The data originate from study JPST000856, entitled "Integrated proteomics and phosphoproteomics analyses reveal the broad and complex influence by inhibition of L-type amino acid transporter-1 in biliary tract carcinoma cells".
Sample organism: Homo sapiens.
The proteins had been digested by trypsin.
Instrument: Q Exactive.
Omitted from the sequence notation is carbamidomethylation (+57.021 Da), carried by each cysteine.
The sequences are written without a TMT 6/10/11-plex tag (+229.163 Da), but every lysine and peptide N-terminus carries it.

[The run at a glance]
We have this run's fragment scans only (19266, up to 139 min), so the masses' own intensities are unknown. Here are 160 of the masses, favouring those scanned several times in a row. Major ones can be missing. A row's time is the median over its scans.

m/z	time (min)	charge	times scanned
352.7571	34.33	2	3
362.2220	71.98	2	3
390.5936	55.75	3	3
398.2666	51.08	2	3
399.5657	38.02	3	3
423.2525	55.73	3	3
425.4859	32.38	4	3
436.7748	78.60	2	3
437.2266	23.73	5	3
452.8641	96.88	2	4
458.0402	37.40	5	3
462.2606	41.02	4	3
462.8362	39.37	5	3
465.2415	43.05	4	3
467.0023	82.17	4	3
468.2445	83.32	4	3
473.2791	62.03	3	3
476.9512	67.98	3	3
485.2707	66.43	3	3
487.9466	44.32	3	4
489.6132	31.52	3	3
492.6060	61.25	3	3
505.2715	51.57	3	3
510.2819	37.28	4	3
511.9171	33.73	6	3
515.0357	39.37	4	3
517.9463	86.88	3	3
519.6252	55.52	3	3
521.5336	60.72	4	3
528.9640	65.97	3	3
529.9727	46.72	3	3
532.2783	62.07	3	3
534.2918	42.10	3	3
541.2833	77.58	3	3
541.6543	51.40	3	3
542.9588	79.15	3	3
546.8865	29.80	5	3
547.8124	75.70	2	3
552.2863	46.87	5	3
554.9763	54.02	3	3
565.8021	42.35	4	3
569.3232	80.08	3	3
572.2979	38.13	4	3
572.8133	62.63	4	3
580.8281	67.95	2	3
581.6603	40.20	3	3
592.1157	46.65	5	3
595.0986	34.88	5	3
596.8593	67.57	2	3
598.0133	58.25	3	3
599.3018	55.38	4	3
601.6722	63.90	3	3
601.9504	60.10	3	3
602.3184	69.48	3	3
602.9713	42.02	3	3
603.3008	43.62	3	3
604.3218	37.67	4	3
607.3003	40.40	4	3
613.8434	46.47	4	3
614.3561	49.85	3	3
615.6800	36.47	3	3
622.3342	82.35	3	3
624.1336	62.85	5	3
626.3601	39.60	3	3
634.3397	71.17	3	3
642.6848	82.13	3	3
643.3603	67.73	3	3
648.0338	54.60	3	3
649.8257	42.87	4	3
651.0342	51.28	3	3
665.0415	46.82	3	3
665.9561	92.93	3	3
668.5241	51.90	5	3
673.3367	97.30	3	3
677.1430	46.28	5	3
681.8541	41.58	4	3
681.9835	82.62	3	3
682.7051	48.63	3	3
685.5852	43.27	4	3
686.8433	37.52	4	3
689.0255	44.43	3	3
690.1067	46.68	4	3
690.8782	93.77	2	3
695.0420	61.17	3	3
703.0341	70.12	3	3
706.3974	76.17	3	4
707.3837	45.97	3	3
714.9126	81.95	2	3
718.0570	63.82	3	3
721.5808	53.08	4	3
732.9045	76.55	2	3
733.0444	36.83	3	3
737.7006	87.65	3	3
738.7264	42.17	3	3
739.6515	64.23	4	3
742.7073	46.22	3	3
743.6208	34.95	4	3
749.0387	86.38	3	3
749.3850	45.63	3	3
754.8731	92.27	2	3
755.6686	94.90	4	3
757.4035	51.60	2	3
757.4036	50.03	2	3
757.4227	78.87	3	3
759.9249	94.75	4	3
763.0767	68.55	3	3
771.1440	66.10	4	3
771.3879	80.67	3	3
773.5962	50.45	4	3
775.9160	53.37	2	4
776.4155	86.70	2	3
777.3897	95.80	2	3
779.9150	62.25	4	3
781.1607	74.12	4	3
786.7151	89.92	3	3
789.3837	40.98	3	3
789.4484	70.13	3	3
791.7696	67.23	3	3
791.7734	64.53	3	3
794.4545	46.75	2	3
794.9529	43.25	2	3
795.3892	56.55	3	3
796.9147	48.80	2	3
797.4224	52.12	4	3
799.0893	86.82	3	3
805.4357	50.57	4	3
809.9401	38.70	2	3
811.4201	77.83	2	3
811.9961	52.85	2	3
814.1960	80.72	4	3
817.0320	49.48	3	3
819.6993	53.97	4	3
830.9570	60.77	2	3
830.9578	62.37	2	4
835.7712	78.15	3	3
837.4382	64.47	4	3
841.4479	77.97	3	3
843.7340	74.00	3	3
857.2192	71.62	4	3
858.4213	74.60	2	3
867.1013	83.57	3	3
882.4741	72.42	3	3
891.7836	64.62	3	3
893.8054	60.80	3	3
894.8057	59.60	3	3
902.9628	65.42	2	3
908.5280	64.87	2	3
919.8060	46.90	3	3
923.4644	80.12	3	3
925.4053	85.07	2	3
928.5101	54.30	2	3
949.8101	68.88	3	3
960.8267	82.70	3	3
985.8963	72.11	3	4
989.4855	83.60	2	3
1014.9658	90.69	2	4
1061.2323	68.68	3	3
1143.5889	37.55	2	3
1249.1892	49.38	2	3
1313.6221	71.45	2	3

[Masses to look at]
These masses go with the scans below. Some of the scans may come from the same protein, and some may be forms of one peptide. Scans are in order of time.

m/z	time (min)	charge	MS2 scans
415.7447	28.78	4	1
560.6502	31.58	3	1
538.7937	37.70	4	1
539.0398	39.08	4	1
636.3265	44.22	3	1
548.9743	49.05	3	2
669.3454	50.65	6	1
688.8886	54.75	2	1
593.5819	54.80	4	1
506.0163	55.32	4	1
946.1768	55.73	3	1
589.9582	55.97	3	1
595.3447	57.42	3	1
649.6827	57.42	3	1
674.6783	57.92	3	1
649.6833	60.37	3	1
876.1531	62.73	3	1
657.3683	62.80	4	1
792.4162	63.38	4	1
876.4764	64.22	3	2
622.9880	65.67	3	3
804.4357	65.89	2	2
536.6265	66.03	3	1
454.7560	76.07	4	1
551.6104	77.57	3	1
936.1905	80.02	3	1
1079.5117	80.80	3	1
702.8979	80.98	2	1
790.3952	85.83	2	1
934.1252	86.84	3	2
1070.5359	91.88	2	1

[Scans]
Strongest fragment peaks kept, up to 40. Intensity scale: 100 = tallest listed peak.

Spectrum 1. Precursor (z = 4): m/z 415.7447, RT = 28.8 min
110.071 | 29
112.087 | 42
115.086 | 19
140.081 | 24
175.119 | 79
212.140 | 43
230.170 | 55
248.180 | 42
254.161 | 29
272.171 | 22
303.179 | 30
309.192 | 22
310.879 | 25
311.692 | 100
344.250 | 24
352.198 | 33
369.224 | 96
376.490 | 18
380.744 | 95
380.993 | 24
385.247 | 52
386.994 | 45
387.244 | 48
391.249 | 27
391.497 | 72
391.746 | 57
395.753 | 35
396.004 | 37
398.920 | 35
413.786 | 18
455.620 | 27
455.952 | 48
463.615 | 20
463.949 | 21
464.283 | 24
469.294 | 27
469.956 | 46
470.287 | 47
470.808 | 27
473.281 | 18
Peptide call: QKRS(+79.97)PRPPR
Certainty: 0.99
Protein: Golgi-specific brefeldin A-resistance guanine nucleotide exchange factor 1 (GBF1, Q92538)
Interpreted peaks: immonium R-NH3 at 112.087; y1 at 175.119; whole tag at 230.170; y2-H2O at 254.161; y2 at 272.171; y5-NH3++ at 303.179; y5++ at 311.692; y3-NH3 at 352.198; y3 at 369.224; precursor-H3PO4++++ at 391.249; b4-H3PO4++ at 470.808

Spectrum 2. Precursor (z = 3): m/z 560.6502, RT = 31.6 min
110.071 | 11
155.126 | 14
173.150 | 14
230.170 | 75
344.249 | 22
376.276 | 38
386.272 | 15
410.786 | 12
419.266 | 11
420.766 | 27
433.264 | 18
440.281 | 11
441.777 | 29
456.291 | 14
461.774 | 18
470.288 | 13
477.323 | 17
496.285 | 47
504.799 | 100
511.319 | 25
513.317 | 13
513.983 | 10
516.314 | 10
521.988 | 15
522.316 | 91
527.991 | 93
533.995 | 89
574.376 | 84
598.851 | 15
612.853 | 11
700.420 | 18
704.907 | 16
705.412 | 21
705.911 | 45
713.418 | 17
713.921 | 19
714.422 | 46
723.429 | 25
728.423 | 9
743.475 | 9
Peptide call: RAAPTRGS(+79.97)PTK
Certainty: 0.99
Protein: ZZ-type zinc finger-containing protein 3 (ZZZ3, Q8IYH5)
Interpreted peaks: whole tag at 230.170; y1 at 376.276; b1 at 386.272; b6-NH3++ at 433.264; b2-NH3 at 440.281; b6++ at 441.777; b7-NH3++ at 461.774; b7++ at 470.288; y2 at 477.323; b8-H3PO4++ at 504.799; b3-NH3 at 511.319; precursor-H3PO4+++ at 527.991; y3 at 574.376; y10-H3PO4++ at 598.851; y5-H3PO4 at 700.420

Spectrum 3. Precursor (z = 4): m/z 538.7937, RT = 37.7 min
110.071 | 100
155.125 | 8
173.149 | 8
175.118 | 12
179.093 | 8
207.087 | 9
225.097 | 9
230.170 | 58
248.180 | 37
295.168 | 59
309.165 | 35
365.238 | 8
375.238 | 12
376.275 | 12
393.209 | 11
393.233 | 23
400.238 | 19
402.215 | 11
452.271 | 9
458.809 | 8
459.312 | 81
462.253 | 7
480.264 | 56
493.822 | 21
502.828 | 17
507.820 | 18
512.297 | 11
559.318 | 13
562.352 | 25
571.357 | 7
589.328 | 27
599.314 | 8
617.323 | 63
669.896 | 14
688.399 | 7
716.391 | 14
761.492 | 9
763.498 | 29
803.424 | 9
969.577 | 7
Peptide call: YSHVSQHS(+79.97)PSKK
Certainty: 0.98
Protein: Protein RRP5 homolog (PDCD11, Q14690)
Interpreted peaks: immonium H at 110.071; internal SH-H2O at 207.087; internal SH at 225.097; whole tag at 230.170; b3++ at 309.165; a1 at 365.238; y1 at 376.275; b5-H2O++ at 393.209; b1 at 393.233; b5++ at 402.215; a2 at 452.271; y4++ at 459.312; b2-H2O at 462.253; b2 at 480.264; y5-H3PO4++ at 493.822; y6-H3PO4++ at 562.352; a3 at 589.328; b3-H2O at 599.314; b3 at 617.323; y8-H3PO4++ at 669.896; a4 at 688.399; b4 at 716.391; b5 at 803.424

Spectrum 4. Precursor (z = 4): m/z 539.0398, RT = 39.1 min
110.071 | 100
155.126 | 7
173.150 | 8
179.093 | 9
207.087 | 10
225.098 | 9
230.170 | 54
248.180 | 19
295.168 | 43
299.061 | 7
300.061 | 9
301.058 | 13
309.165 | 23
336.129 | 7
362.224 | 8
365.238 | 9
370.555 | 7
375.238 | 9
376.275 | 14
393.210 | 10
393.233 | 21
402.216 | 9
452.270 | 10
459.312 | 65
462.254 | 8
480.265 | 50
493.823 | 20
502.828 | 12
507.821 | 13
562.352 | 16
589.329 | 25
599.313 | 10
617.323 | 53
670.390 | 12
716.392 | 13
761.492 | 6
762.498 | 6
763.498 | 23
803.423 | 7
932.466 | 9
Peptide call: YSHVSQHS(+79.97)PSKK at M+1
Certainty: 0.95
Protein: Protein RRP5 homolog (PDCD11, Q14690)
Interpreted peaks: immonium H at 110.071; internal SH-H2O at 207.087; internal SH at 225.098; whole tag at 230.170; b3++ at 309.165; a1 at 365.238; y1 at 376.275; b5-H2O++ at 393.210; b1 at 393.233; b5++ at 402.216; a2 at 452.270; y4++ at 459.312; b2-H2O at 462.254; b2 at 480.265; y5-H3PO4++ at 493.823; y6-H3PO4++ at 562.352; a3 at 589.329; b3-H2O at 599.313; b3 at 617.323; b4 at 716.392; b5 at 803.423

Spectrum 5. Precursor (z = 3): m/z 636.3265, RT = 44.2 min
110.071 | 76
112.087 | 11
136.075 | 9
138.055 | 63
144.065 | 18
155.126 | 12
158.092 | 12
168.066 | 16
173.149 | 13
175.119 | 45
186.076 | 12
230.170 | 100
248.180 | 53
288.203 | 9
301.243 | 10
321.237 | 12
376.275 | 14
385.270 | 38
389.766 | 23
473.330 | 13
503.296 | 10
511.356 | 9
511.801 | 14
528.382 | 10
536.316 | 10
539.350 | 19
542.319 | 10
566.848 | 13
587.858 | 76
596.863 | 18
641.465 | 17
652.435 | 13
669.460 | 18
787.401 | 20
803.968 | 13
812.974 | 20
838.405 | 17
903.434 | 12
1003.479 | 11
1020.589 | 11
Peptide call: RGILHTDSQS(+79.97)QSLR
Certainty: 0.45
Close rivals: RGILHTDS(+79.97)QSQSLR 0.40; another sequence or form 0.15
Protein: Tyrosine-protein phosphatase non-receptor type 14 (PTPN14, Q15678)
Interpreted peaks (first sequence): immonium H at 110.071; immonium R-NH3 at 112.087; y1-NH3 at 158.092; y1 at 175.119; whole tag at 230.170; y2 at 288.203; y4 at 503.296; b7++ at 511.801; a3 at 528.382; b3-NH3 at 539.350; a4 at 641.465; b4-NH3 at 652.435; b4 at 669.460; y7-H3PO4 at 787.401; y9-H3PO4 at 1003.479

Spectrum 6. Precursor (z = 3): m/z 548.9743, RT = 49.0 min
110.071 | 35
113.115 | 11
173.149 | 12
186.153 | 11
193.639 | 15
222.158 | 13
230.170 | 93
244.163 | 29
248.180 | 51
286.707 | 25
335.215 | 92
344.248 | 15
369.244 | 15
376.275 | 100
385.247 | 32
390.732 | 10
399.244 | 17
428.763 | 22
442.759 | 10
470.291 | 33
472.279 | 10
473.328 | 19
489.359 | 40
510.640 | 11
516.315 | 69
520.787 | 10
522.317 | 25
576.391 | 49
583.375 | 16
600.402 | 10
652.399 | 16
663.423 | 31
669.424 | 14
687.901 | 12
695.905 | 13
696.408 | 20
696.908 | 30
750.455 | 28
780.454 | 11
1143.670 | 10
Peptide call: RTIS(+79.97)QSSSLK
Certainty: 0.99
Protein: AF4/FMR2 family member 4 (AFF4, Q9UHB7)
Interpreted peaks: b1++ at 193.639; whole tag at 230.170; b2++ at 244.163; b4-H3PO4++ at 335.215; y1 at 376.275; b5-H3PO4++ at 399.244; b6-H3PO4++ at 442.759; b2-NH3 at 470.291; y2 at 489.359; precursor-H3PO4+++ at 516.315; y3 at 576.391; b3-NH3 at 583.375; b3 at 600.402; y4 at 663.423; b4-H3PO4 at 669.424; y5 at 750.455

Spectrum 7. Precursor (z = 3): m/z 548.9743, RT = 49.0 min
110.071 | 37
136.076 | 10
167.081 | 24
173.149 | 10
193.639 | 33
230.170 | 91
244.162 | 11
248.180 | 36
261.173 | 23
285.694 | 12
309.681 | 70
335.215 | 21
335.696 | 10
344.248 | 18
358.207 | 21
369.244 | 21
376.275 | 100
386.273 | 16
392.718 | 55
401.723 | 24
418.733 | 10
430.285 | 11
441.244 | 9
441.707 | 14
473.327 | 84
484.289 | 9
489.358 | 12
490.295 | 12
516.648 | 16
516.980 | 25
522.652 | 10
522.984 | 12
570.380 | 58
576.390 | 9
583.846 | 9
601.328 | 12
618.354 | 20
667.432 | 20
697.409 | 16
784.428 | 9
Same precursor as scan 6 and at about the same time. Recurring here: that scan's b1++, b2++, y1, y2 and y3.
Peptide call: RTIS(+79.97)QSSSLK
Certainty: 0.85
Close rivals: RTISQSS(+79.97)SLK 0.05
Protein: AF4/FMR2 family member 4 (AFF4, Q9UHB7)
Interpreted peaks (first sequence): b1++ at 193.639; whole tag at 230.170; b2++ at 244.162; b4-H3PO4++ at 335.215; y1 at 376.275; b1 at 386.273; y2 at 489.358; y3 at 576.390

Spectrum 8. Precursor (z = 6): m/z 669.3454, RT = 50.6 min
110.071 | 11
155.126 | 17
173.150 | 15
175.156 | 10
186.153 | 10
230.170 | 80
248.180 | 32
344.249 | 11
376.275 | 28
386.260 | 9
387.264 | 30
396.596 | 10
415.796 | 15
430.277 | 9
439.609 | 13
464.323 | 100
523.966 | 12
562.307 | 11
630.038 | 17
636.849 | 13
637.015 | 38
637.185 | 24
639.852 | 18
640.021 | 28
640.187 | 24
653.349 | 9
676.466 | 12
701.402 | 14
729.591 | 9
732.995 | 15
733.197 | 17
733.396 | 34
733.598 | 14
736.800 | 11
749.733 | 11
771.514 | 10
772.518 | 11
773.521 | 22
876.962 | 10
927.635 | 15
Peptide call: QHASDALSPVLAEETFRYM(+15.99)ILGTDRVEQMTK
Certainty: 0.30
Close rivals: another sequence or form 0.70
Interpreted peaks: immonium H at 110.071; whole tag at 230.170; y1 at 376.275; b4 at 653.349; b12-H2O++ at 701.402

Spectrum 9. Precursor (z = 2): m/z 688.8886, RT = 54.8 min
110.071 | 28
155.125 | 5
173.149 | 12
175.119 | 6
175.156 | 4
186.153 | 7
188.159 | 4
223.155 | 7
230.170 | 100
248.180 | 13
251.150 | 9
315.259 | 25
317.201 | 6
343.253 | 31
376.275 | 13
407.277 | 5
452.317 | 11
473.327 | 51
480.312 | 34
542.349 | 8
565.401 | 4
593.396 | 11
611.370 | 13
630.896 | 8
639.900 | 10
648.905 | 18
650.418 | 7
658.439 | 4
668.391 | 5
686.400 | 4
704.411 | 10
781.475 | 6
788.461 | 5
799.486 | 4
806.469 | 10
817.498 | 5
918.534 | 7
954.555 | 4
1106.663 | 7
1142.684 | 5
Peptide call: IHLGSS(+79.97)PK
Certainty: 0.95
Protein: Kinetochore-associated protein DSN1 homolog (DSN1, Q9H410)
Interpreted peaks: immonium H at 110.071; internal HL-CO at 223.155; whole tag at 230.170; internal HL at 251.150; a1 at 315.259; b1 at 343.253; y1 at 376.275; a2 at 452.317; y2 at 473.327; b2 at 480.312; y3-H3PO4 at 542.349; a3 at 565.401; b3 at 593.396; precursor-H3PO4++ at 639.900; b4 at 650.418; y5-H3PO4 at 686.400; y6-H3PO4 at 799.486; b6-H3PO4 at 806.469

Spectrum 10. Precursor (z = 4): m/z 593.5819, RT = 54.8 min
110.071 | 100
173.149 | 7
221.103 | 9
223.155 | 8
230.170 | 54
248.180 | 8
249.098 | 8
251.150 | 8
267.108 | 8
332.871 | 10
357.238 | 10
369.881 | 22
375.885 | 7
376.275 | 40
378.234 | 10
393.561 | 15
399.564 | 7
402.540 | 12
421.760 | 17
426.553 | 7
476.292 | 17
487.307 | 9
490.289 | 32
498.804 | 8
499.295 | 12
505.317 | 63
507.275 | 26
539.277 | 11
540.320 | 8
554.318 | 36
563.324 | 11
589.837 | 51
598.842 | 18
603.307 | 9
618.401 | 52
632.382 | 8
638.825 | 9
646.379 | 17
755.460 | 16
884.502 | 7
Peptide call: KGS(+79.97)EHQAIVQHLEK
Certainty: 0.99
Protein: Protein RRP5 homolog (PDCD11, Q14690)
Interpreted peaks: immonium H at 110.071; internal HL-CO at 223.155; whole tag at 230.170; internal EH-H2O at 249.098; internal HL at 251.150; internal EH at 267.108; b3-H3PO4++ at 357.238; y1 at 376.275; y4++ at 378.234; b6+++ at 402.540; b4-H3PO4++ at 421.760; y2-H2O at 487.307; b5-H3PO4++ at 490.289; y2 at 505.317; b5++ at 539.277; b6-H3PO4++ at 554.318; b7-H3PO4++ at 589.837; b6++ at 603.307; y3 at 618.401; b7++ at 638.825; b8-H3PO4++ at 646.379; y4 at 755.460

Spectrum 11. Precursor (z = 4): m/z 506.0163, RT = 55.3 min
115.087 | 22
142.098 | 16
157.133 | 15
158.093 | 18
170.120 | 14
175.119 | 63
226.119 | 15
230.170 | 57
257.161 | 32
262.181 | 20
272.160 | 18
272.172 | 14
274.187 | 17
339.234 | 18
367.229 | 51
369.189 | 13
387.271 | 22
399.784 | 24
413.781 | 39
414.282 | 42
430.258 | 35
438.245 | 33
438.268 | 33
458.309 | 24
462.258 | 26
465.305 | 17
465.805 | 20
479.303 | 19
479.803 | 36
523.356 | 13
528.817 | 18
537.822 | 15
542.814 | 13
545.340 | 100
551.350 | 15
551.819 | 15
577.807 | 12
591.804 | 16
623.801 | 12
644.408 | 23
Peptide call: HAIM(+15.99)RS(+79.97)PQMVSAIVR
Certainty: 0.95
Protein: Catenin beta-1 (CTNNB1, P35222)
Interpreted peaks: y1-NH3 at 158.093; y1 at 175.119; internal PQ at 226.119; whole tag at 230.170; y2-NH3 at 257.161; internal SAI at 272.160; y2 at 274.187; a1 at 339.234; b1 at 367.229; y3 at 387.271; b2 at 438.268; y4 at 458.309; b6-H3PO4++ at 462.258; a3 at 523.356; y5 at 545.340; b3 at 551.350; b8++ at 623.801; y6 at 644.408

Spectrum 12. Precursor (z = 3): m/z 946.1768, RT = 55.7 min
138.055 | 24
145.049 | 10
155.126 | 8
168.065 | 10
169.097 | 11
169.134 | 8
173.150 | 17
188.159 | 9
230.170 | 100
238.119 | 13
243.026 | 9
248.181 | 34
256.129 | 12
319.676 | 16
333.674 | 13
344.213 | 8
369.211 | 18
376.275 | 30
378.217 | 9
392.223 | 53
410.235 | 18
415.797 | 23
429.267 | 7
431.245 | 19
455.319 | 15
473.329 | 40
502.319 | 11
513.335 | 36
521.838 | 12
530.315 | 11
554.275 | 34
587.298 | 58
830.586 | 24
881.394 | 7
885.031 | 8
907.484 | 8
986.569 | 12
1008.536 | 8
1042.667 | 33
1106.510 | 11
Peptide call: NSSS(+79.97)PVAATPASVNTTPDKPK
Certainty: 0.70
Close rivals: NSS(+79.97)SPVAATPASVNTTPDKPK 0.15
Protein: Transcription factor HES-1 (HES1, Q14469)
Interpreted peaks (first sequence): whole tag at 230.170; internal PAS-H2O at 238.119; internal PAS at 256.129; b1 at 344.213; y1 at 376.275; y3++ at 415.797; b2 at 431.245; y2-H2O at 455.319; y2 at 473.329; y5++ at 521.838; b4-H3PO4 at 587.298; y3 at 830.586; b6 at 881.394; y5 at 1042.667; b9-H2O at 1106.510

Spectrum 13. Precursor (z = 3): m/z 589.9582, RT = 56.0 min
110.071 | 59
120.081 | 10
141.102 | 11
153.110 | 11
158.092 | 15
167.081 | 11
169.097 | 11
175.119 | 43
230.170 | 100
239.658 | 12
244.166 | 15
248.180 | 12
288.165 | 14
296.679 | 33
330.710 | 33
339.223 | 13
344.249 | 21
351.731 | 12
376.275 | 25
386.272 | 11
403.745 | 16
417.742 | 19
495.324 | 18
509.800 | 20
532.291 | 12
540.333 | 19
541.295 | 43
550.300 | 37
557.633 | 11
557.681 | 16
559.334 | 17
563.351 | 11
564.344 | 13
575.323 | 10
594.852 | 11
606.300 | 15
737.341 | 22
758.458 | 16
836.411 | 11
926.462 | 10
Peptide call: RHS(+79.97)LEVMNSMVR
Certainty: 0.99
Protein: Tyrosine-protein phosphatase non-receptor type 14 (PTPN14, Q15678)
Interpreted peaks: immonium H at 110.071; y1-NH3 at 158.092; y1 at 175.119; whole tag at 230.170; b3-H3PO4++ at 296.679; b1 at 386.272; b5-H3PO4++ at 417.742; y5 at 606.300; y6 at 737.341; y7 at 836.411

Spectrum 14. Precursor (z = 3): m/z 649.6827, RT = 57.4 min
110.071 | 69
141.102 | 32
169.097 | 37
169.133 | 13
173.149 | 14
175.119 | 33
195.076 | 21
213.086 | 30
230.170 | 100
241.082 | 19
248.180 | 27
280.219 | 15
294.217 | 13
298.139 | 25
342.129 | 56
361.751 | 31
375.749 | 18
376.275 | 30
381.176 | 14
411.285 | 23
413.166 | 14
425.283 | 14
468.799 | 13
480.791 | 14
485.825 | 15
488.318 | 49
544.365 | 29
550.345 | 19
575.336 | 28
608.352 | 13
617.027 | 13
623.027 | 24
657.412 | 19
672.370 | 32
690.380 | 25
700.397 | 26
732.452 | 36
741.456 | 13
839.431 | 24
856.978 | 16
Peptide call: KYVSGSS(+79.97)PDLVTR
Certainty: 0.80
Close rivals: KYVSGS(+79.97)SPDLVTR 0.15
Protein: Tyrosine-protein phosphatase non-receptor type 14 (PTPN14, Q15678)
Interpreted peaks (first sequence): y1 at 175.119; whole tag at 230.170; b1++ at 294.217; b2++ at 375.749; b3++ at 425.283; b4++ at 468.799; y4 at 488.318; b7-H3PO4++ at 575.336; precursor-H3PO4+++ at 617.027; y6 at 700.397

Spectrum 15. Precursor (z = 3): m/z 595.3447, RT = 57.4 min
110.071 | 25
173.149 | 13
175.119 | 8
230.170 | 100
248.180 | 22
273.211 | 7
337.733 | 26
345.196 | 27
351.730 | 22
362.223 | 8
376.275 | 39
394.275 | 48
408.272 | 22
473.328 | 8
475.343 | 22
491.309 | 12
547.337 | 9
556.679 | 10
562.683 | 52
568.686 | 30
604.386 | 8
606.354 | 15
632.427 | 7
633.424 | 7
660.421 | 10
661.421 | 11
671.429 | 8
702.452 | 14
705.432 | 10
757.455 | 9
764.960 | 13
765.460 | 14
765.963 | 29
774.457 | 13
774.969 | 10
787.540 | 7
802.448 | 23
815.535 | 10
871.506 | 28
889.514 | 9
Peptide call: DKLPS(+79.97)TEVK
Certainty: 0.98
Protein: Isoform 4 of Nuclear factor NF-kappa-B p100 subunit (NFKB2, Q00653-4)
Interpreted peaks: whole tag at 230.170; b1 at 345.196; b2++ at 351.730; y1 at 376.275; b3++ at 408.272; y2 at 475.343; b5-H3PO4++ at 491.309; precursor-H3PO4+++ at 562.683; y3 at 604.386; b7-H3PO4++ at 606.354; y8-H3PO4++ at 671.429; b2 at 702.452; y4 at 705.432; y5-H3PO4 at 774.457; a3 at 787.540; b3 at 815.535; y6-H3PO4 at 871.506

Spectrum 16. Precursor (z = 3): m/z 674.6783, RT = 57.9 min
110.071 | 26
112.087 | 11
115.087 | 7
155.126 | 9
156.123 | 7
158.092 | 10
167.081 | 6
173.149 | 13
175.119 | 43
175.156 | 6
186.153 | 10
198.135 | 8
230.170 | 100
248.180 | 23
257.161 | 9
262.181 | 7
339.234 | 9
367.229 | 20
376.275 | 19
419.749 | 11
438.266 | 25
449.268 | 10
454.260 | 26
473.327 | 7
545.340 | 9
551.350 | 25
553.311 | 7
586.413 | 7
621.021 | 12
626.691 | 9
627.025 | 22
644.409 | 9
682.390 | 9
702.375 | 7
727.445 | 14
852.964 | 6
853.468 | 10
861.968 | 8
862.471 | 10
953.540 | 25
Peptide call: HAIMRS(+79.97)PQM(+15.99)VSAIVR at M+1
Certainty: 0.75
Close rivals: another sequence or form 0.25
Protein: Catenin beta-1 (CTNNB1, P35222), if the peptide is right
Interpreted peaks: immonium H at 110.071; immonium R-NH3 at 112.087; y1-NH3 at 158.092; y1 at 175.119; whole tag at 230.170; y2-NH3 at 257.161; a1 at 339.234; b1 at 367.229; b5++ at 419.749; b2 at 438.266; b6-H3PO4++ at 454.260; y5 at 545.340; b3 at 551.350; y6 at 644.409; b4 at 682.390; y7-CH4SO at 727.445

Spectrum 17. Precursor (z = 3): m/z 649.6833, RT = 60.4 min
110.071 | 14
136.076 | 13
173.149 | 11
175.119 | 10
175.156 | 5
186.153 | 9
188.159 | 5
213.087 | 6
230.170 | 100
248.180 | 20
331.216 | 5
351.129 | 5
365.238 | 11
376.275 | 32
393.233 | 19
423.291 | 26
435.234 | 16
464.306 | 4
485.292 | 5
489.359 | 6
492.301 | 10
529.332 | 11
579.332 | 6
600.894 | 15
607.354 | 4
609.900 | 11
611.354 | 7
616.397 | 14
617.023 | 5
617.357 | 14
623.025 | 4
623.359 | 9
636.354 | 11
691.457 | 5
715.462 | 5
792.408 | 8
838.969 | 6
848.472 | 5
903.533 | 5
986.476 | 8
Peptide call: YVSGSS(+79.97)PDLVTRK
Certainty: 0.85
Close rivals: YVSGS(+79.97)SPDLVTRK 0.15
Protein: Tyrosine-protein phosphatase non-receptor type 14 (PTPN14, Q15678)
Interpreted peaks (first sequence): immonium Y at 136.076; whole tag at 230.170; a1 at 365.238; y1 at 376.275; b1 at 393.233; y5++ at 423.291; a2 at 464.306; b2 at 492.301; y7++ at 529.332; b3 at 579.332; y9-H3PO4++ at 607.354; y3-NH3 at 616.397; precursor-H3PO4+++ at 617.023; b4 at 636.354; y4-NH3 at 715.462; b6-H3PO4 at 792.408

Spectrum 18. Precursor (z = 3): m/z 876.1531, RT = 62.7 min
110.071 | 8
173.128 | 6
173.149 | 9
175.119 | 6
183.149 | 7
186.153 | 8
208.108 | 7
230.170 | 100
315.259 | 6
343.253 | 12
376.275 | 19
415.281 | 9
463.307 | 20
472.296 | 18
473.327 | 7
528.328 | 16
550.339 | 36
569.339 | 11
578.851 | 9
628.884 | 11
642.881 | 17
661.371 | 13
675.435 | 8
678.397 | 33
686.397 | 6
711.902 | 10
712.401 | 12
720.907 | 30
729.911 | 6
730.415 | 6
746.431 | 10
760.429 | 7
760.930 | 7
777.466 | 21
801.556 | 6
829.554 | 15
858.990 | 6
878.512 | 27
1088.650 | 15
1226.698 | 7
Peptide call: LEKPETQSS(+79.97)PITVQSSK
Certainty: 0.90
Protein: Integrator complex subunit 12 (INTS12, Q96CB8)
Interpreted peaks: whole tag at 230.170; a1 at 315.259; b1 at 343.253; y1 at 376.275; b3++ at 415.281; y2 at 463.307; b2 at 472.296; b5++ at 528.328; y3 at 550.339; b6++ at 578.851; b7++ at 642.881; y4-NH3 at 661.371; y4 at 678.397; b8++ at 686.397; b9-H3PO4++ at 720.907; y5 at 777.466; a3 at 801.556; b3 at 829.554; y6 at 878.512; y8 at 1088.650

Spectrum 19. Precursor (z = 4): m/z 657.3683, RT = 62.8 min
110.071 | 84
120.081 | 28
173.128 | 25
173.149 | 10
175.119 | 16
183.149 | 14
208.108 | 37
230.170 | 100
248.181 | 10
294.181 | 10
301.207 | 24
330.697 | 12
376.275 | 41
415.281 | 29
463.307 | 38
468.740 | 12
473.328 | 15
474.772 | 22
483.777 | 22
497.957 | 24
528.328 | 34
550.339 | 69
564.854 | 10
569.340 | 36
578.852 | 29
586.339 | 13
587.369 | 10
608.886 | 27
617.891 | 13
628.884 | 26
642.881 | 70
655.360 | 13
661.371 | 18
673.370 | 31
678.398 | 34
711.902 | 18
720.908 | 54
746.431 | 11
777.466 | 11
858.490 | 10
The same neutral mass as scan 18, in a different charge state and at about the same time. Recurring here: that scan's b5++, b6++, b7++, y1, y2, y3, y4 and y5.
Peptide call: LEKPETQSS(+79.97)PITVQSSK
Certainty: 0.80
Close rivals: LEKPETQS(+79.97)SPITVQSSK 0.15
Protein: Integrator complex subunit 12 (INTS12, Q96CB8)
Interpreted peaks (first sequence): whole tag at 230.170; y4-H2O++ at 330.697; y1 at 376.275; b3++ at 415.281; y2 at 463.307; b5++ at 528.328; y3 at 550.339; b6++ at 578.852; b7++ at 642.881; y4-NH3 at 661.371; y4 at 678.398; b9-H3PO4++ at 720.908; y5 at 777.466

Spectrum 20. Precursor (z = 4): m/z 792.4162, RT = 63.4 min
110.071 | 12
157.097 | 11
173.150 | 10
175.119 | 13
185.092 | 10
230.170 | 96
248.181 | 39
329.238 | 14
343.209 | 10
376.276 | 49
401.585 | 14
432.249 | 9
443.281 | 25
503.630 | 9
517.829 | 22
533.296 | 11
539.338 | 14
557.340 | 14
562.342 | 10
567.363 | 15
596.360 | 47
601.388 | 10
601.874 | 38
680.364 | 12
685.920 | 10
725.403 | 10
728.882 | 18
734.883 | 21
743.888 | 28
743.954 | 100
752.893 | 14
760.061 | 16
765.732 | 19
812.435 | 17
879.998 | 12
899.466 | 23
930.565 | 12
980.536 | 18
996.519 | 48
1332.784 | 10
Peptide call: VNPHKVS(+79.97)PASSVDSNIPSSQGYK at M+1
Certainty: 0.98
Protein: AF4/FMR2 family member 4 (AFF4, Q9UHB7)
Interpreted peaks: immonium H at 110.071; whole tag at 230.170; b1 at 329.238; y1 at 376.276; b2 at 443.281; b5++ at 517.829; y2 at 539.338; b6++ at 567.363; y3 at 596.360; b7-H3PO4++ at 601.874; b9-H3PO4++ at 685.920; b13-H3PO4++ at 879.998; b15-H3PO4++ at 980.536

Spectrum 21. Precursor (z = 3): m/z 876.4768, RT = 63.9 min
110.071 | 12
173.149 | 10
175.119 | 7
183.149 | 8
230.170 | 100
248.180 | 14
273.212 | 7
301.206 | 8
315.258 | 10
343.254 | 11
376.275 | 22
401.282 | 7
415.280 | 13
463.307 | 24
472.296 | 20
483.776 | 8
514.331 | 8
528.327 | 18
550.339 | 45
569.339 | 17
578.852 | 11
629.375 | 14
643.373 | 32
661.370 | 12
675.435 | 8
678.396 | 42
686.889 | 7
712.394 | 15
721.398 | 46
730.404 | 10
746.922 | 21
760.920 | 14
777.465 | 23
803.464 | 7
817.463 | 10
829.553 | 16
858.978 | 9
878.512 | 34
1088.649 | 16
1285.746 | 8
Relative to scan 18, the neutral mass is about 0.97 Da heavier. Shared peaks include scan 18's b6++, y1, y2, y3, y4, y5, y6 and y8. Moved by the same mass, divided by the ion's charge: that scan's b7++ to 643.373.
Peptide call: LEKPETQ(+0.98)S(+79.97)SPITVQSSK
Certainty: 0.85
Close rivals: another sequence or form 0.15
Protein: Integrator complex subunit 12 (INTS12, Q96CB8)
Interpreted peaks: whole tag at 230.170; a1 at 315.258; b1 at 343.254; y1 at 376.275; b3++ at 415.280; y2 at 463.307; b2 at 472.296; b5++ at 528.327; y3 at 550.339; b6++ at 578.852; b7++ at 643.373; y4-NH3 at 661.370; y4 at 678.396; b9-H3PO4++ at 721.398; y5 at 777.465; b3 at 829.553; y6 at 878.512; y8 at 1088.649; b7 at 1285.746

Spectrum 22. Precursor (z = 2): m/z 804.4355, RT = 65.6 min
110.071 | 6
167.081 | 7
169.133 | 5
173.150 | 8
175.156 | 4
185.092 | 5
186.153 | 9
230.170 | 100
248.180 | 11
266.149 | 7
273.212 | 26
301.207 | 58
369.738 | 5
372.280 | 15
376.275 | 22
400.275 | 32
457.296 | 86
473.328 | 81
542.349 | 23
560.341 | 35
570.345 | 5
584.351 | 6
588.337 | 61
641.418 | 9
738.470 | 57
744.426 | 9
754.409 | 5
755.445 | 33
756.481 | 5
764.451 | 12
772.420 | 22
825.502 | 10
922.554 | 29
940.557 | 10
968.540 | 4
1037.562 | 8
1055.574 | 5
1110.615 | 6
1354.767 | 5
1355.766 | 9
Peptide call: AVGMPSPVS(+79.97)PK
Certainty: 0.99
Protein: AF4/FMR2 family member 4 (AFF4, Q9UHB7)
Interpreted peaks: internal PS-H2O at 167.081; internal PS at 185.092; whole tag at 230.170; a1 at 273.212; b1 at 301.207; y5-H3PO4++ at 369.738; a2 at 372.280; y1 at 376.275; b2 at 400.275; b3 at 457.296; y2 at 473.328; y3-H3PO4 at 542.349; a4 at 560.341; b4 at 588.337; y4-H3PO4 at 641.418; y5-H3PO4 at 738.470; a6 at 744.426; b6-H2O at 754.409; precursor-H3PO4++ at 755.445; b6 at 772.420; y6-H3PO4 at 825.502; y7-H3PO4 at 922.554; b8 at 968.540; b9-H3PO4 at 1037.562; y9-H3PO4 at 1110.615

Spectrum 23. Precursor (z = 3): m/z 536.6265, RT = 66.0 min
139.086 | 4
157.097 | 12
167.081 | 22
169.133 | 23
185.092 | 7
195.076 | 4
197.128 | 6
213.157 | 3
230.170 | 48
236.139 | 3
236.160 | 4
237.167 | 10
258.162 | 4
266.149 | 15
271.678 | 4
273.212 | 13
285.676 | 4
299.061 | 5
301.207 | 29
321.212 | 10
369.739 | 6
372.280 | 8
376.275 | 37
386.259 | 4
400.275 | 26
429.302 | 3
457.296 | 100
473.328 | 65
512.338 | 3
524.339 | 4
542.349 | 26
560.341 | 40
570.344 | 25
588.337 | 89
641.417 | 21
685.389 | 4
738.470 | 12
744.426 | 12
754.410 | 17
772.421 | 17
Same neutral mass as scan 22, in a different charge state and at about the same time. Shared peaks include scan 22's b1, b2, b3, b4, b6, y1 and y2.
Peptide call: AVGMPSPVS(+79.97)PK
Certainty: 0.99
Protein: AF4/FMR2 family member 4 (AFF4, Q9UHB7)
Interpreted peaks: internal VG at 157.097; internal PS-H2O at 167.081; internal PV-CO at 169.133; internal PS at 185.092; internal PV at 197.128; whole tag at 230.170; y2++ at 237.167; y3-H3PO4++ at 271.678; a1 at 273.212; b1 at 301.207; y4-H3PO4++ at 321.212; y5-H3PO4++ at 369.739; a2 at 372.280; y1 at 376.275; b2 at 400.275; a3 at 429.302; b3 at 457.296; y2 at 473.328; y3-H3PO4 at 542.349; a4 at 560.341; b4 at 588.337; y4-H3PO4 at 641.417; b5 at 685.389; y5-H3PO4 at 738.470; a6 at 744.426; b6-H2O at 754.410; b6 at 772.421

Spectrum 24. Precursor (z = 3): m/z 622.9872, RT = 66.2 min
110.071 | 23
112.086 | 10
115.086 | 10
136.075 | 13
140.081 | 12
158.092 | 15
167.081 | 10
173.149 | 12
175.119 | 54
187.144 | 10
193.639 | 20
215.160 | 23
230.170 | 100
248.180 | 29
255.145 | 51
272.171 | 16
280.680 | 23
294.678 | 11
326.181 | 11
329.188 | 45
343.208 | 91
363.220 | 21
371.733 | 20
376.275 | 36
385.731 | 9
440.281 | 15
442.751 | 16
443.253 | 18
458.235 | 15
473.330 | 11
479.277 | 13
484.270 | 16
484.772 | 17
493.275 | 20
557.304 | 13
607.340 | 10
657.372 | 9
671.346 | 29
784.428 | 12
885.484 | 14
Peptide call: RAMS(+79.97)LNTLNVDAPR
Certainty: 0.99
Protein: Kinesin light chain 3 (KLC3, Q6P597)
Interpreted peaks: immonium R-NH3 at 112.086; y1-NH3 at 158.092; y1 at 175.119; b1++ at 193.639; whole tag at 230.170; y2-NH3 at 255.145; y2 at 272.171; b3++ at 294.678; y3-NH3 at 326.181; b4-H3PO4++ at 329.188; y3 at 343.208; b5-H3PO4++ at 385.731; b2-NH3 at 440.281; b6-H3PO4++ at 442.751; b6-H3PO4++ isotope at 443.253; y4 at 458.235; b7-H3PO4++ at 493.275; y5 at 557.304; b4-H3PO4 at 657.372; y6 at 671.346; y7 at 784.428; y8 at 885.484

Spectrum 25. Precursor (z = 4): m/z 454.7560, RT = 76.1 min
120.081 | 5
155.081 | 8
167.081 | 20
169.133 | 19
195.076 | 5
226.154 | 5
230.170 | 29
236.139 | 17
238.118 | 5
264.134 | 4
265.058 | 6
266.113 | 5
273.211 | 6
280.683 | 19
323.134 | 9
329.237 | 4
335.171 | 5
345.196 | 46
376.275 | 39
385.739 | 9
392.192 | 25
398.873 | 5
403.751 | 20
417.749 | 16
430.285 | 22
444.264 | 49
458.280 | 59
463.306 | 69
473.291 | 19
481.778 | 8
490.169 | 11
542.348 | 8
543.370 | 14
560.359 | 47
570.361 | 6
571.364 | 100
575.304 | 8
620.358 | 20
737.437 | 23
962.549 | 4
Peptide call: DLLPS(+79.97)PAGPVPSK
Certainty: 0.99
Protein: AF4/FMR2 family member 4 (AFF4, Q9UHB7)
Interpreted peaks: internal GP at 155.081; whole tag at 230.170; internal PS(+79.97) at 265.058; y3++ at 280.683; b1 at 345.196; y1 at 376.275; a2 at 430.285; b2 at 458.280; y2 at 463.306; internal PS(+79.97)PAG at 490.169; y3-H2O at 542.348; a3 at 543.370; y3 at 560.359; b3 at 571.364; b5-H3PO4 at 737.437; b8-H3PO4 at 962.549

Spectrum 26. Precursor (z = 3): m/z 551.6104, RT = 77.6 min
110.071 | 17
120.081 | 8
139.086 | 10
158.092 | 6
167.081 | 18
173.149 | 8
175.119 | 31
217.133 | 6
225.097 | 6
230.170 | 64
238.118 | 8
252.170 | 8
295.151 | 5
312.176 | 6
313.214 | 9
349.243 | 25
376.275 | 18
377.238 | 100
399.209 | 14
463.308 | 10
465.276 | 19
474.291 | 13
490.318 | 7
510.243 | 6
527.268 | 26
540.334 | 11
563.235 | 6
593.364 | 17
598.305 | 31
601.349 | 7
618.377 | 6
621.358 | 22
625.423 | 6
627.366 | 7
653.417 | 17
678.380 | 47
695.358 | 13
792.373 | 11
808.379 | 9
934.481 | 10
Peptide call: FPFGIS(+79.97)PAQSHR
Certainty: 0.99
Protein: AT-rich interactive domain-containing protein 1A (ARID1A, O14497)
Interpreted peaks: immonium H at 110.071; immonium F at 120.081; y1-NH3 at 158.092; y1 at 175.119; internal SH at 225.097; whole tag at 230.170; y2-NH3 at 295.151; y2 at 312.176; a1 at 349.243; b1 at 377.238; y3 at 399.209; b2 at 474.291; y4-NH3 at 510.243; y4 at 527.268; a3 at 593.364; y5 at 598.305; b3 at 621.358; b4 at 678.380; y6 at 695.358; y9-H3PO4 at 934.481

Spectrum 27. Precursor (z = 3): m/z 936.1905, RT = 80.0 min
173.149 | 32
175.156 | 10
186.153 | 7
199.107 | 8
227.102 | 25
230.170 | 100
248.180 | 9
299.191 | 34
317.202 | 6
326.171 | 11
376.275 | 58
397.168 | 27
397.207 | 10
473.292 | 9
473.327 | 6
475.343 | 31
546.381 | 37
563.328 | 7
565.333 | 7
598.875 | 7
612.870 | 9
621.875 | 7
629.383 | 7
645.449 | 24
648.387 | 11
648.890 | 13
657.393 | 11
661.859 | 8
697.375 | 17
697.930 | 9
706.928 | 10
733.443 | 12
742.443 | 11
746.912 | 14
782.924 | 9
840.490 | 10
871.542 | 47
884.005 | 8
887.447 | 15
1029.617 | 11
Peptide call: S(+79.97)PSSKPSLAVAVDSAPEVAVK
Certainty: 0.70
Close rivals: SPSSKPS(+79.97)LAVAVDSAPEVAVK 0.20
Protein: Pre-mRNA-processing factor 17 (CDC40, O60508)
Interpreted peaks (first sequence): internal PE-CO at 199.107; internal PE at 227.102; whole tag at 230.170; internal PEV at 326.171; y1 at 376.275; b1 at 397.168; internal APEV at 397.207; y2 at 475.343; y3 at 546.381; b8-H3PO4++ at 612.870; internal PSSK at 629.383; y4 at 645.449; b9-H3PO4++ at 648.387; b9-H3PO4++ isotope at 648.890; b8++ at 661.859; b9++ at 697.375; b10-H3PO4++ at 697.930; b11-H3PO4++ at 733.443; b10++ at 746.912; b13-H3PO4++ at 840.490; y6 at 871.542; b14-H3PO4++ at 884.005; y8 at 1029.617

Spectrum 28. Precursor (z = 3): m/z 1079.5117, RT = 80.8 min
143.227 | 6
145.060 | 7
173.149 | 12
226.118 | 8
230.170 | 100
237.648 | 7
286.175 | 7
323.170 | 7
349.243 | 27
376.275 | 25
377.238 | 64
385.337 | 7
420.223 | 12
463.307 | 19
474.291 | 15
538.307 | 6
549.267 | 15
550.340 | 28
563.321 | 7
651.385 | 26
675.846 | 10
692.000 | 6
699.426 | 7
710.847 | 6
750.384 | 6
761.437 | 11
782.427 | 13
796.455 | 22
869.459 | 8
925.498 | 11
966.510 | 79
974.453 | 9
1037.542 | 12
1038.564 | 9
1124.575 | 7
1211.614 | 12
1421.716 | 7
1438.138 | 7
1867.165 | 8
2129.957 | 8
Peptide call: FPPPQELS(+79.97)QDSFGSQASSAPSMTSSK
Certainty: 0.90
Close rivals: FPPPQELSQDS(+79.97)FGSQASSAPSMTSSK 0.05
Protein: AT-rich interactive domain-containing protein 1A (ARID1A, O14497)
Interpreted peaks (first sequence): internal GS at 145.060; internal PQ at 226.118; whole tag at 230.170; internal PPQ at 323.170; a1 at 349.243; y1 at 376.275; b1 at 377.238; internal PPPQ at 420.223; y2 at 463.307; b2 at 474.291; internal PPPQE at 549.267; y3 at 550.340; y4 at 651.385; y5 at 782.427; b5 at 796.455; y6 at 869.459; b6 at 925.498; y7 at 966.510; y8 at 1037.542; y9 at 1124.575; y10 at 1211.614

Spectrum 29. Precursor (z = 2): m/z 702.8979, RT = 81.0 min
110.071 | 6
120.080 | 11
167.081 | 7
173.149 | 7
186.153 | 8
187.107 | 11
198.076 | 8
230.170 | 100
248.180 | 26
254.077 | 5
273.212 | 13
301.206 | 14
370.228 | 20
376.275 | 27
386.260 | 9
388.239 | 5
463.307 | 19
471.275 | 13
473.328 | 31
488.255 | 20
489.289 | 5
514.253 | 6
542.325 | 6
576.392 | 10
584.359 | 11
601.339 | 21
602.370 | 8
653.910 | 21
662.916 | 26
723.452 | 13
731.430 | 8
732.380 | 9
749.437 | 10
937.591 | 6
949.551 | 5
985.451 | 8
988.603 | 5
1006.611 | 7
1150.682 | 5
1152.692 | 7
Peptide call: AS(+79.97)TIFLSK
Certainty: 0.70
Close rivals: AST(+79.97)IFLSK 0.25
Protein: Cyclin-Y (CCNY, Q8ND76) (or a close relative)
Interpreted peaks (first sequence): immonium F at 120.080; whole tag at 230.170; a1 at 273.212; b1 at 301.206; b2-H3PO4 at 370.228; y1 at 376.275; y2 at 463.307; b3-H3PO4 at 471.275; y3 at 576.392; b4-H3PO4 at 584.359; precursor-H3PO4++ at 653.910; y4 at 723.452; b5-H3PO4 at 731.430; y6 at 937.591; y7-H3PO4 at 1006.611

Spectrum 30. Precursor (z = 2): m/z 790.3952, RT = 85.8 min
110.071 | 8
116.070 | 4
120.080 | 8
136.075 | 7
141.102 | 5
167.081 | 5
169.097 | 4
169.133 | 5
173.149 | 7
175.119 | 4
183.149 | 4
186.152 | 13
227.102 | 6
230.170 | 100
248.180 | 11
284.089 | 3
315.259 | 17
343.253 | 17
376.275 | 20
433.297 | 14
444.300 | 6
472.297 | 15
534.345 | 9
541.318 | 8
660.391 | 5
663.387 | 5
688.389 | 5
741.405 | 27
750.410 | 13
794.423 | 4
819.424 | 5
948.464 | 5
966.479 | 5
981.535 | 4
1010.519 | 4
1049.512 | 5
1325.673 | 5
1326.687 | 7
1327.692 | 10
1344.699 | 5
Peptide call: LES(+79.97)FMETGK
Certainty: 0.99
Protein: Interferon-inducible double-stranded RNA-dependent protein kinase activator A (PRKRA, O75569)
Interpreted peaks: immonium F at 120.080; whole tag at 230.170; a1 at 315.259; b1 at 343.253; y1 at 376.275; y2 at 433.297; a2 at 444.300; b2 at 472.297; y3 at 534.345; b3-H3PO4 at 541.318; y4 at 663.387; b4-H3PO4 at 688.389; precursor-H3PO4++ at 741.405; y5 at 794.423; b5-H3PO4 at 819.424; b6-H3PO4 at 948.464; y7-H3PO4 at 1010.519; b7-H3PO4 at 1049.512

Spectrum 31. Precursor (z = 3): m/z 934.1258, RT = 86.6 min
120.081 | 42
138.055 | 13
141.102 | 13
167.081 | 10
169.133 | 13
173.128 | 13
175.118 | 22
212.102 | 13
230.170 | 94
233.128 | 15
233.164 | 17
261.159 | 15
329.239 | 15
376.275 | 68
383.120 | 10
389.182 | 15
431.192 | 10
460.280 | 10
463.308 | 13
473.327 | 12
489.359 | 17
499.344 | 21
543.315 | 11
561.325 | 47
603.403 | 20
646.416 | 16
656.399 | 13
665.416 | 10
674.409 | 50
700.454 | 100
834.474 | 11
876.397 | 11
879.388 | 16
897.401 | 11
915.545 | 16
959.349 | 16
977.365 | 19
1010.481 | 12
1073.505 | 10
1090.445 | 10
Peptide call: YSS(+79.97)CSTIFLDDSTVSQPNLK
Certainty: 0.35
Close rivals: YS(+79.97)SCSTIFLDDSTVSQPNLK 0.30; YSSCS(+79.97)TIFLDDSTVSQPNLK 0.20; another sequence or form 0.15
Protein: Cyclin-Y (CCNY, Q8ND76)
Interpreted peaks (first sequence): immonium F at 120.081; whole tag at 230.170; y1 at 376.275; y2 at 489.359; y3 at 603.403; y4 at 700.454; b6-H3PO4 at 897.401; y6 at 915.545; b6-H2O at 977.365; b7-H3PO4 at 1010.481; b7-H2O at 1090.445

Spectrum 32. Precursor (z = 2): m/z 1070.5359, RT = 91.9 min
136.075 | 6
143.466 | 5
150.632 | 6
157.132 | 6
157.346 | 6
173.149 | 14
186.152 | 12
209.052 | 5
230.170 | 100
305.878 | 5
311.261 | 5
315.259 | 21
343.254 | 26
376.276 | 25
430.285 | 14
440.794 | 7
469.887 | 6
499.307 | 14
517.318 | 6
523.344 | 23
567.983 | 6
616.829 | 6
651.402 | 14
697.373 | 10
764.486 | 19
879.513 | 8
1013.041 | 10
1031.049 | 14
Peptide call: LSST(+79.97)DDGYIDLQFK
Certainty: 0.55
Close rivals: LSSTDDGY(+79.97)IDLQFK 0.35; LSS(+79.97)TDDGYIDLQFK 0.10
Protein: Transmembrane protein 230 (TMEM230, Q96A57)
Interpreted peaks (first sequence): immonium Y at 136.075; whole tag at 230.170; a1 at 315.259; b1 at 343.254; y1 at 376.276; b2 at 430.285; b3-H2O at 499.307; b3 at 517.318; y2 at 523.344; y3 at 651.402; y4 at 764.486; y5 at 879.513

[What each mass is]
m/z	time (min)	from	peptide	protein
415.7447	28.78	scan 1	QKRS(+79.97)PRPPR	GBF1
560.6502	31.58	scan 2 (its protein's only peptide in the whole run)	RAAPTRGS(+79.97)PTK	ZZZ3 (rests on one peptide)
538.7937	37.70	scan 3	YSHVSQHS(+79.97)PSKK	PDCD11
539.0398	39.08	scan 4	YSHVSQHS(+79.97)PSKK at M+1	PDCD11
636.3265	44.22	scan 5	RGILHTDSQS(+79.97)QSLR (site uncertain)	PTPN14
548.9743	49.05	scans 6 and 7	RTIS(+79.97)QSSSLK	AFF4
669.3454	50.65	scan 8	QHASDALSPVLAEETFRYM(+15.99)ILGTDRVEQMTK (only a guess)	-
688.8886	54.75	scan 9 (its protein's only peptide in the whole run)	IHLGSS(+79.97)PK	DSN1 (rests on one peptide)
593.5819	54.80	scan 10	KGS(+79.97)EHQAIVQHLEK	PDCD11
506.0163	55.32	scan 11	HAIM(+15.99)RS(+79.97)PQMVSAIVR	CTNNB1
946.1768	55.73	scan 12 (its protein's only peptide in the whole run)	NSSS(+79.97)PVAATPASVNTTPDKPK (site uncertain)	HES1 (rests on one peptide)
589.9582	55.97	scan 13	RHS(+79.97)LEVMNSMVR	PTPN14
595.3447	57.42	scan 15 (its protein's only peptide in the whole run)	DKLPS(+79.97)TEVK	NFKB2 (rests on one peptide)
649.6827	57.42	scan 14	KYVSGSS(+79.97)PDLVTR (site uncertain)	PTPN14
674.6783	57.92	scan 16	HAIMRS(+79.97)PQM(+15.99)VSAIVR at M+1 (uncertain)	CTNNB1, if the peptide is right
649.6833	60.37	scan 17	YVSGSS(+79.97)PDLVTRK (site uncertain)	PTPN14
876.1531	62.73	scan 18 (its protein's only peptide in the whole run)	LEKPETQSS(+79.97)PITVQSSK	INTS12 (rests on one peptide)
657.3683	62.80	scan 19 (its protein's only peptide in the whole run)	LEKPETQSS(+79.97)PITVQSSK (site uncertain)	INTS12 (rests on one peptide)
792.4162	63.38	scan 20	VNPHKVS(+79.97)PASSVDSNIPSSQGYK at M+1	AFF4
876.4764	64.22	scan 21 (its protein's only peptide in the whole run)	LEKPETQ(+0.98)S(+79.97)SPITVQSSK	INTS12 (rests on one peptide)
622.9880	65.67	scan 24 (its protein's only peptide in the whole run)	RAMS(+79.97)LNTLNVDAPR	KLC3 (rests on one peptide)
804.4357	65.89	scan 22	AVGMPSPVS(+79.97)PK	AFF4
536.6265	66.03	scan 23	AVGMPSPVS(+79.97)PK	AFF4
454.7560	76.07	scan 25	DLLPS(+79.97)PAGPVPSK	AFF4
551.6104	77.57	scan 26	FPFGIS(+79.97)PAQSHR	ARID1A
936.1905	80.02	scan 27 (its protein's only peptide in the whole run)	S(+79.97)PSSKPSLAVAVDSAPEVAVK (site uncertain)	CDC40 (rests on one peptide)
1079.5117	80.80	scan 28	FPPPQELS(+79.97)QDSFGSQASSAPSMTSSK (site uncertain)	ARID1A
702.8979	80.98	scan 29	AS(+79.97)TIFLSK (site uncertain)	CCNY (or a close relative)
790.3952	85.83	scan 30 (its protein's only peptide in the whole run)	LES(+79.97)FMETGK	PRKRA (rests on one peptide)
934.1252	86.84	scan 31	YSS(+79.97)CSTIFLDDSTVSQPNLK (site uncertain)	CCNY
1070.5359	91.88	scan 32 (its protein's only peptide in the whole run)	LSST(+79.97)DDGYIDLQFK (site uncertain)	TMEM230 (rests on one peptide)

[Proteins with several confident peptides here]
- Scans 3, 4 and 10: 2 peptides of Protein RRP5 homolog (PDCD11, Q14690). These scans cover residues 924-937 and 1353-1364 of its 1871 residues.
- Scans 5, 13, 14 and 17: 4 peptides of Tyrosine-protein phosphatase non-receptor type 14 (PTPN14, Q15678). These scans cover residues 454-467, 588-601 and 640-651 of its 1187 residues.
- Scans 6, 7, 20, 22, 23 and 25: 4 peptides of AF4/FMR2 family member 4 (AFF4, Q9UHB7). These scans cover residues 481-503, 810-822, 833-842 and 1050-1060 of its 1163 residues.
- Scans 26 and 28: 2 peptides of AT-rich interactive domain-containing protein 1A (ARID1A, O14497). These scans cover residues 597-622 and 1939-1950 of its 2285 residues.
- Scans 29 and 31: 2 peptides of Cyclin-Y (CCNY, Q8ND76). These scans cover residues 65-72 and 98-117 of its 341 residues. 1 of the peptides could also come from a close relative.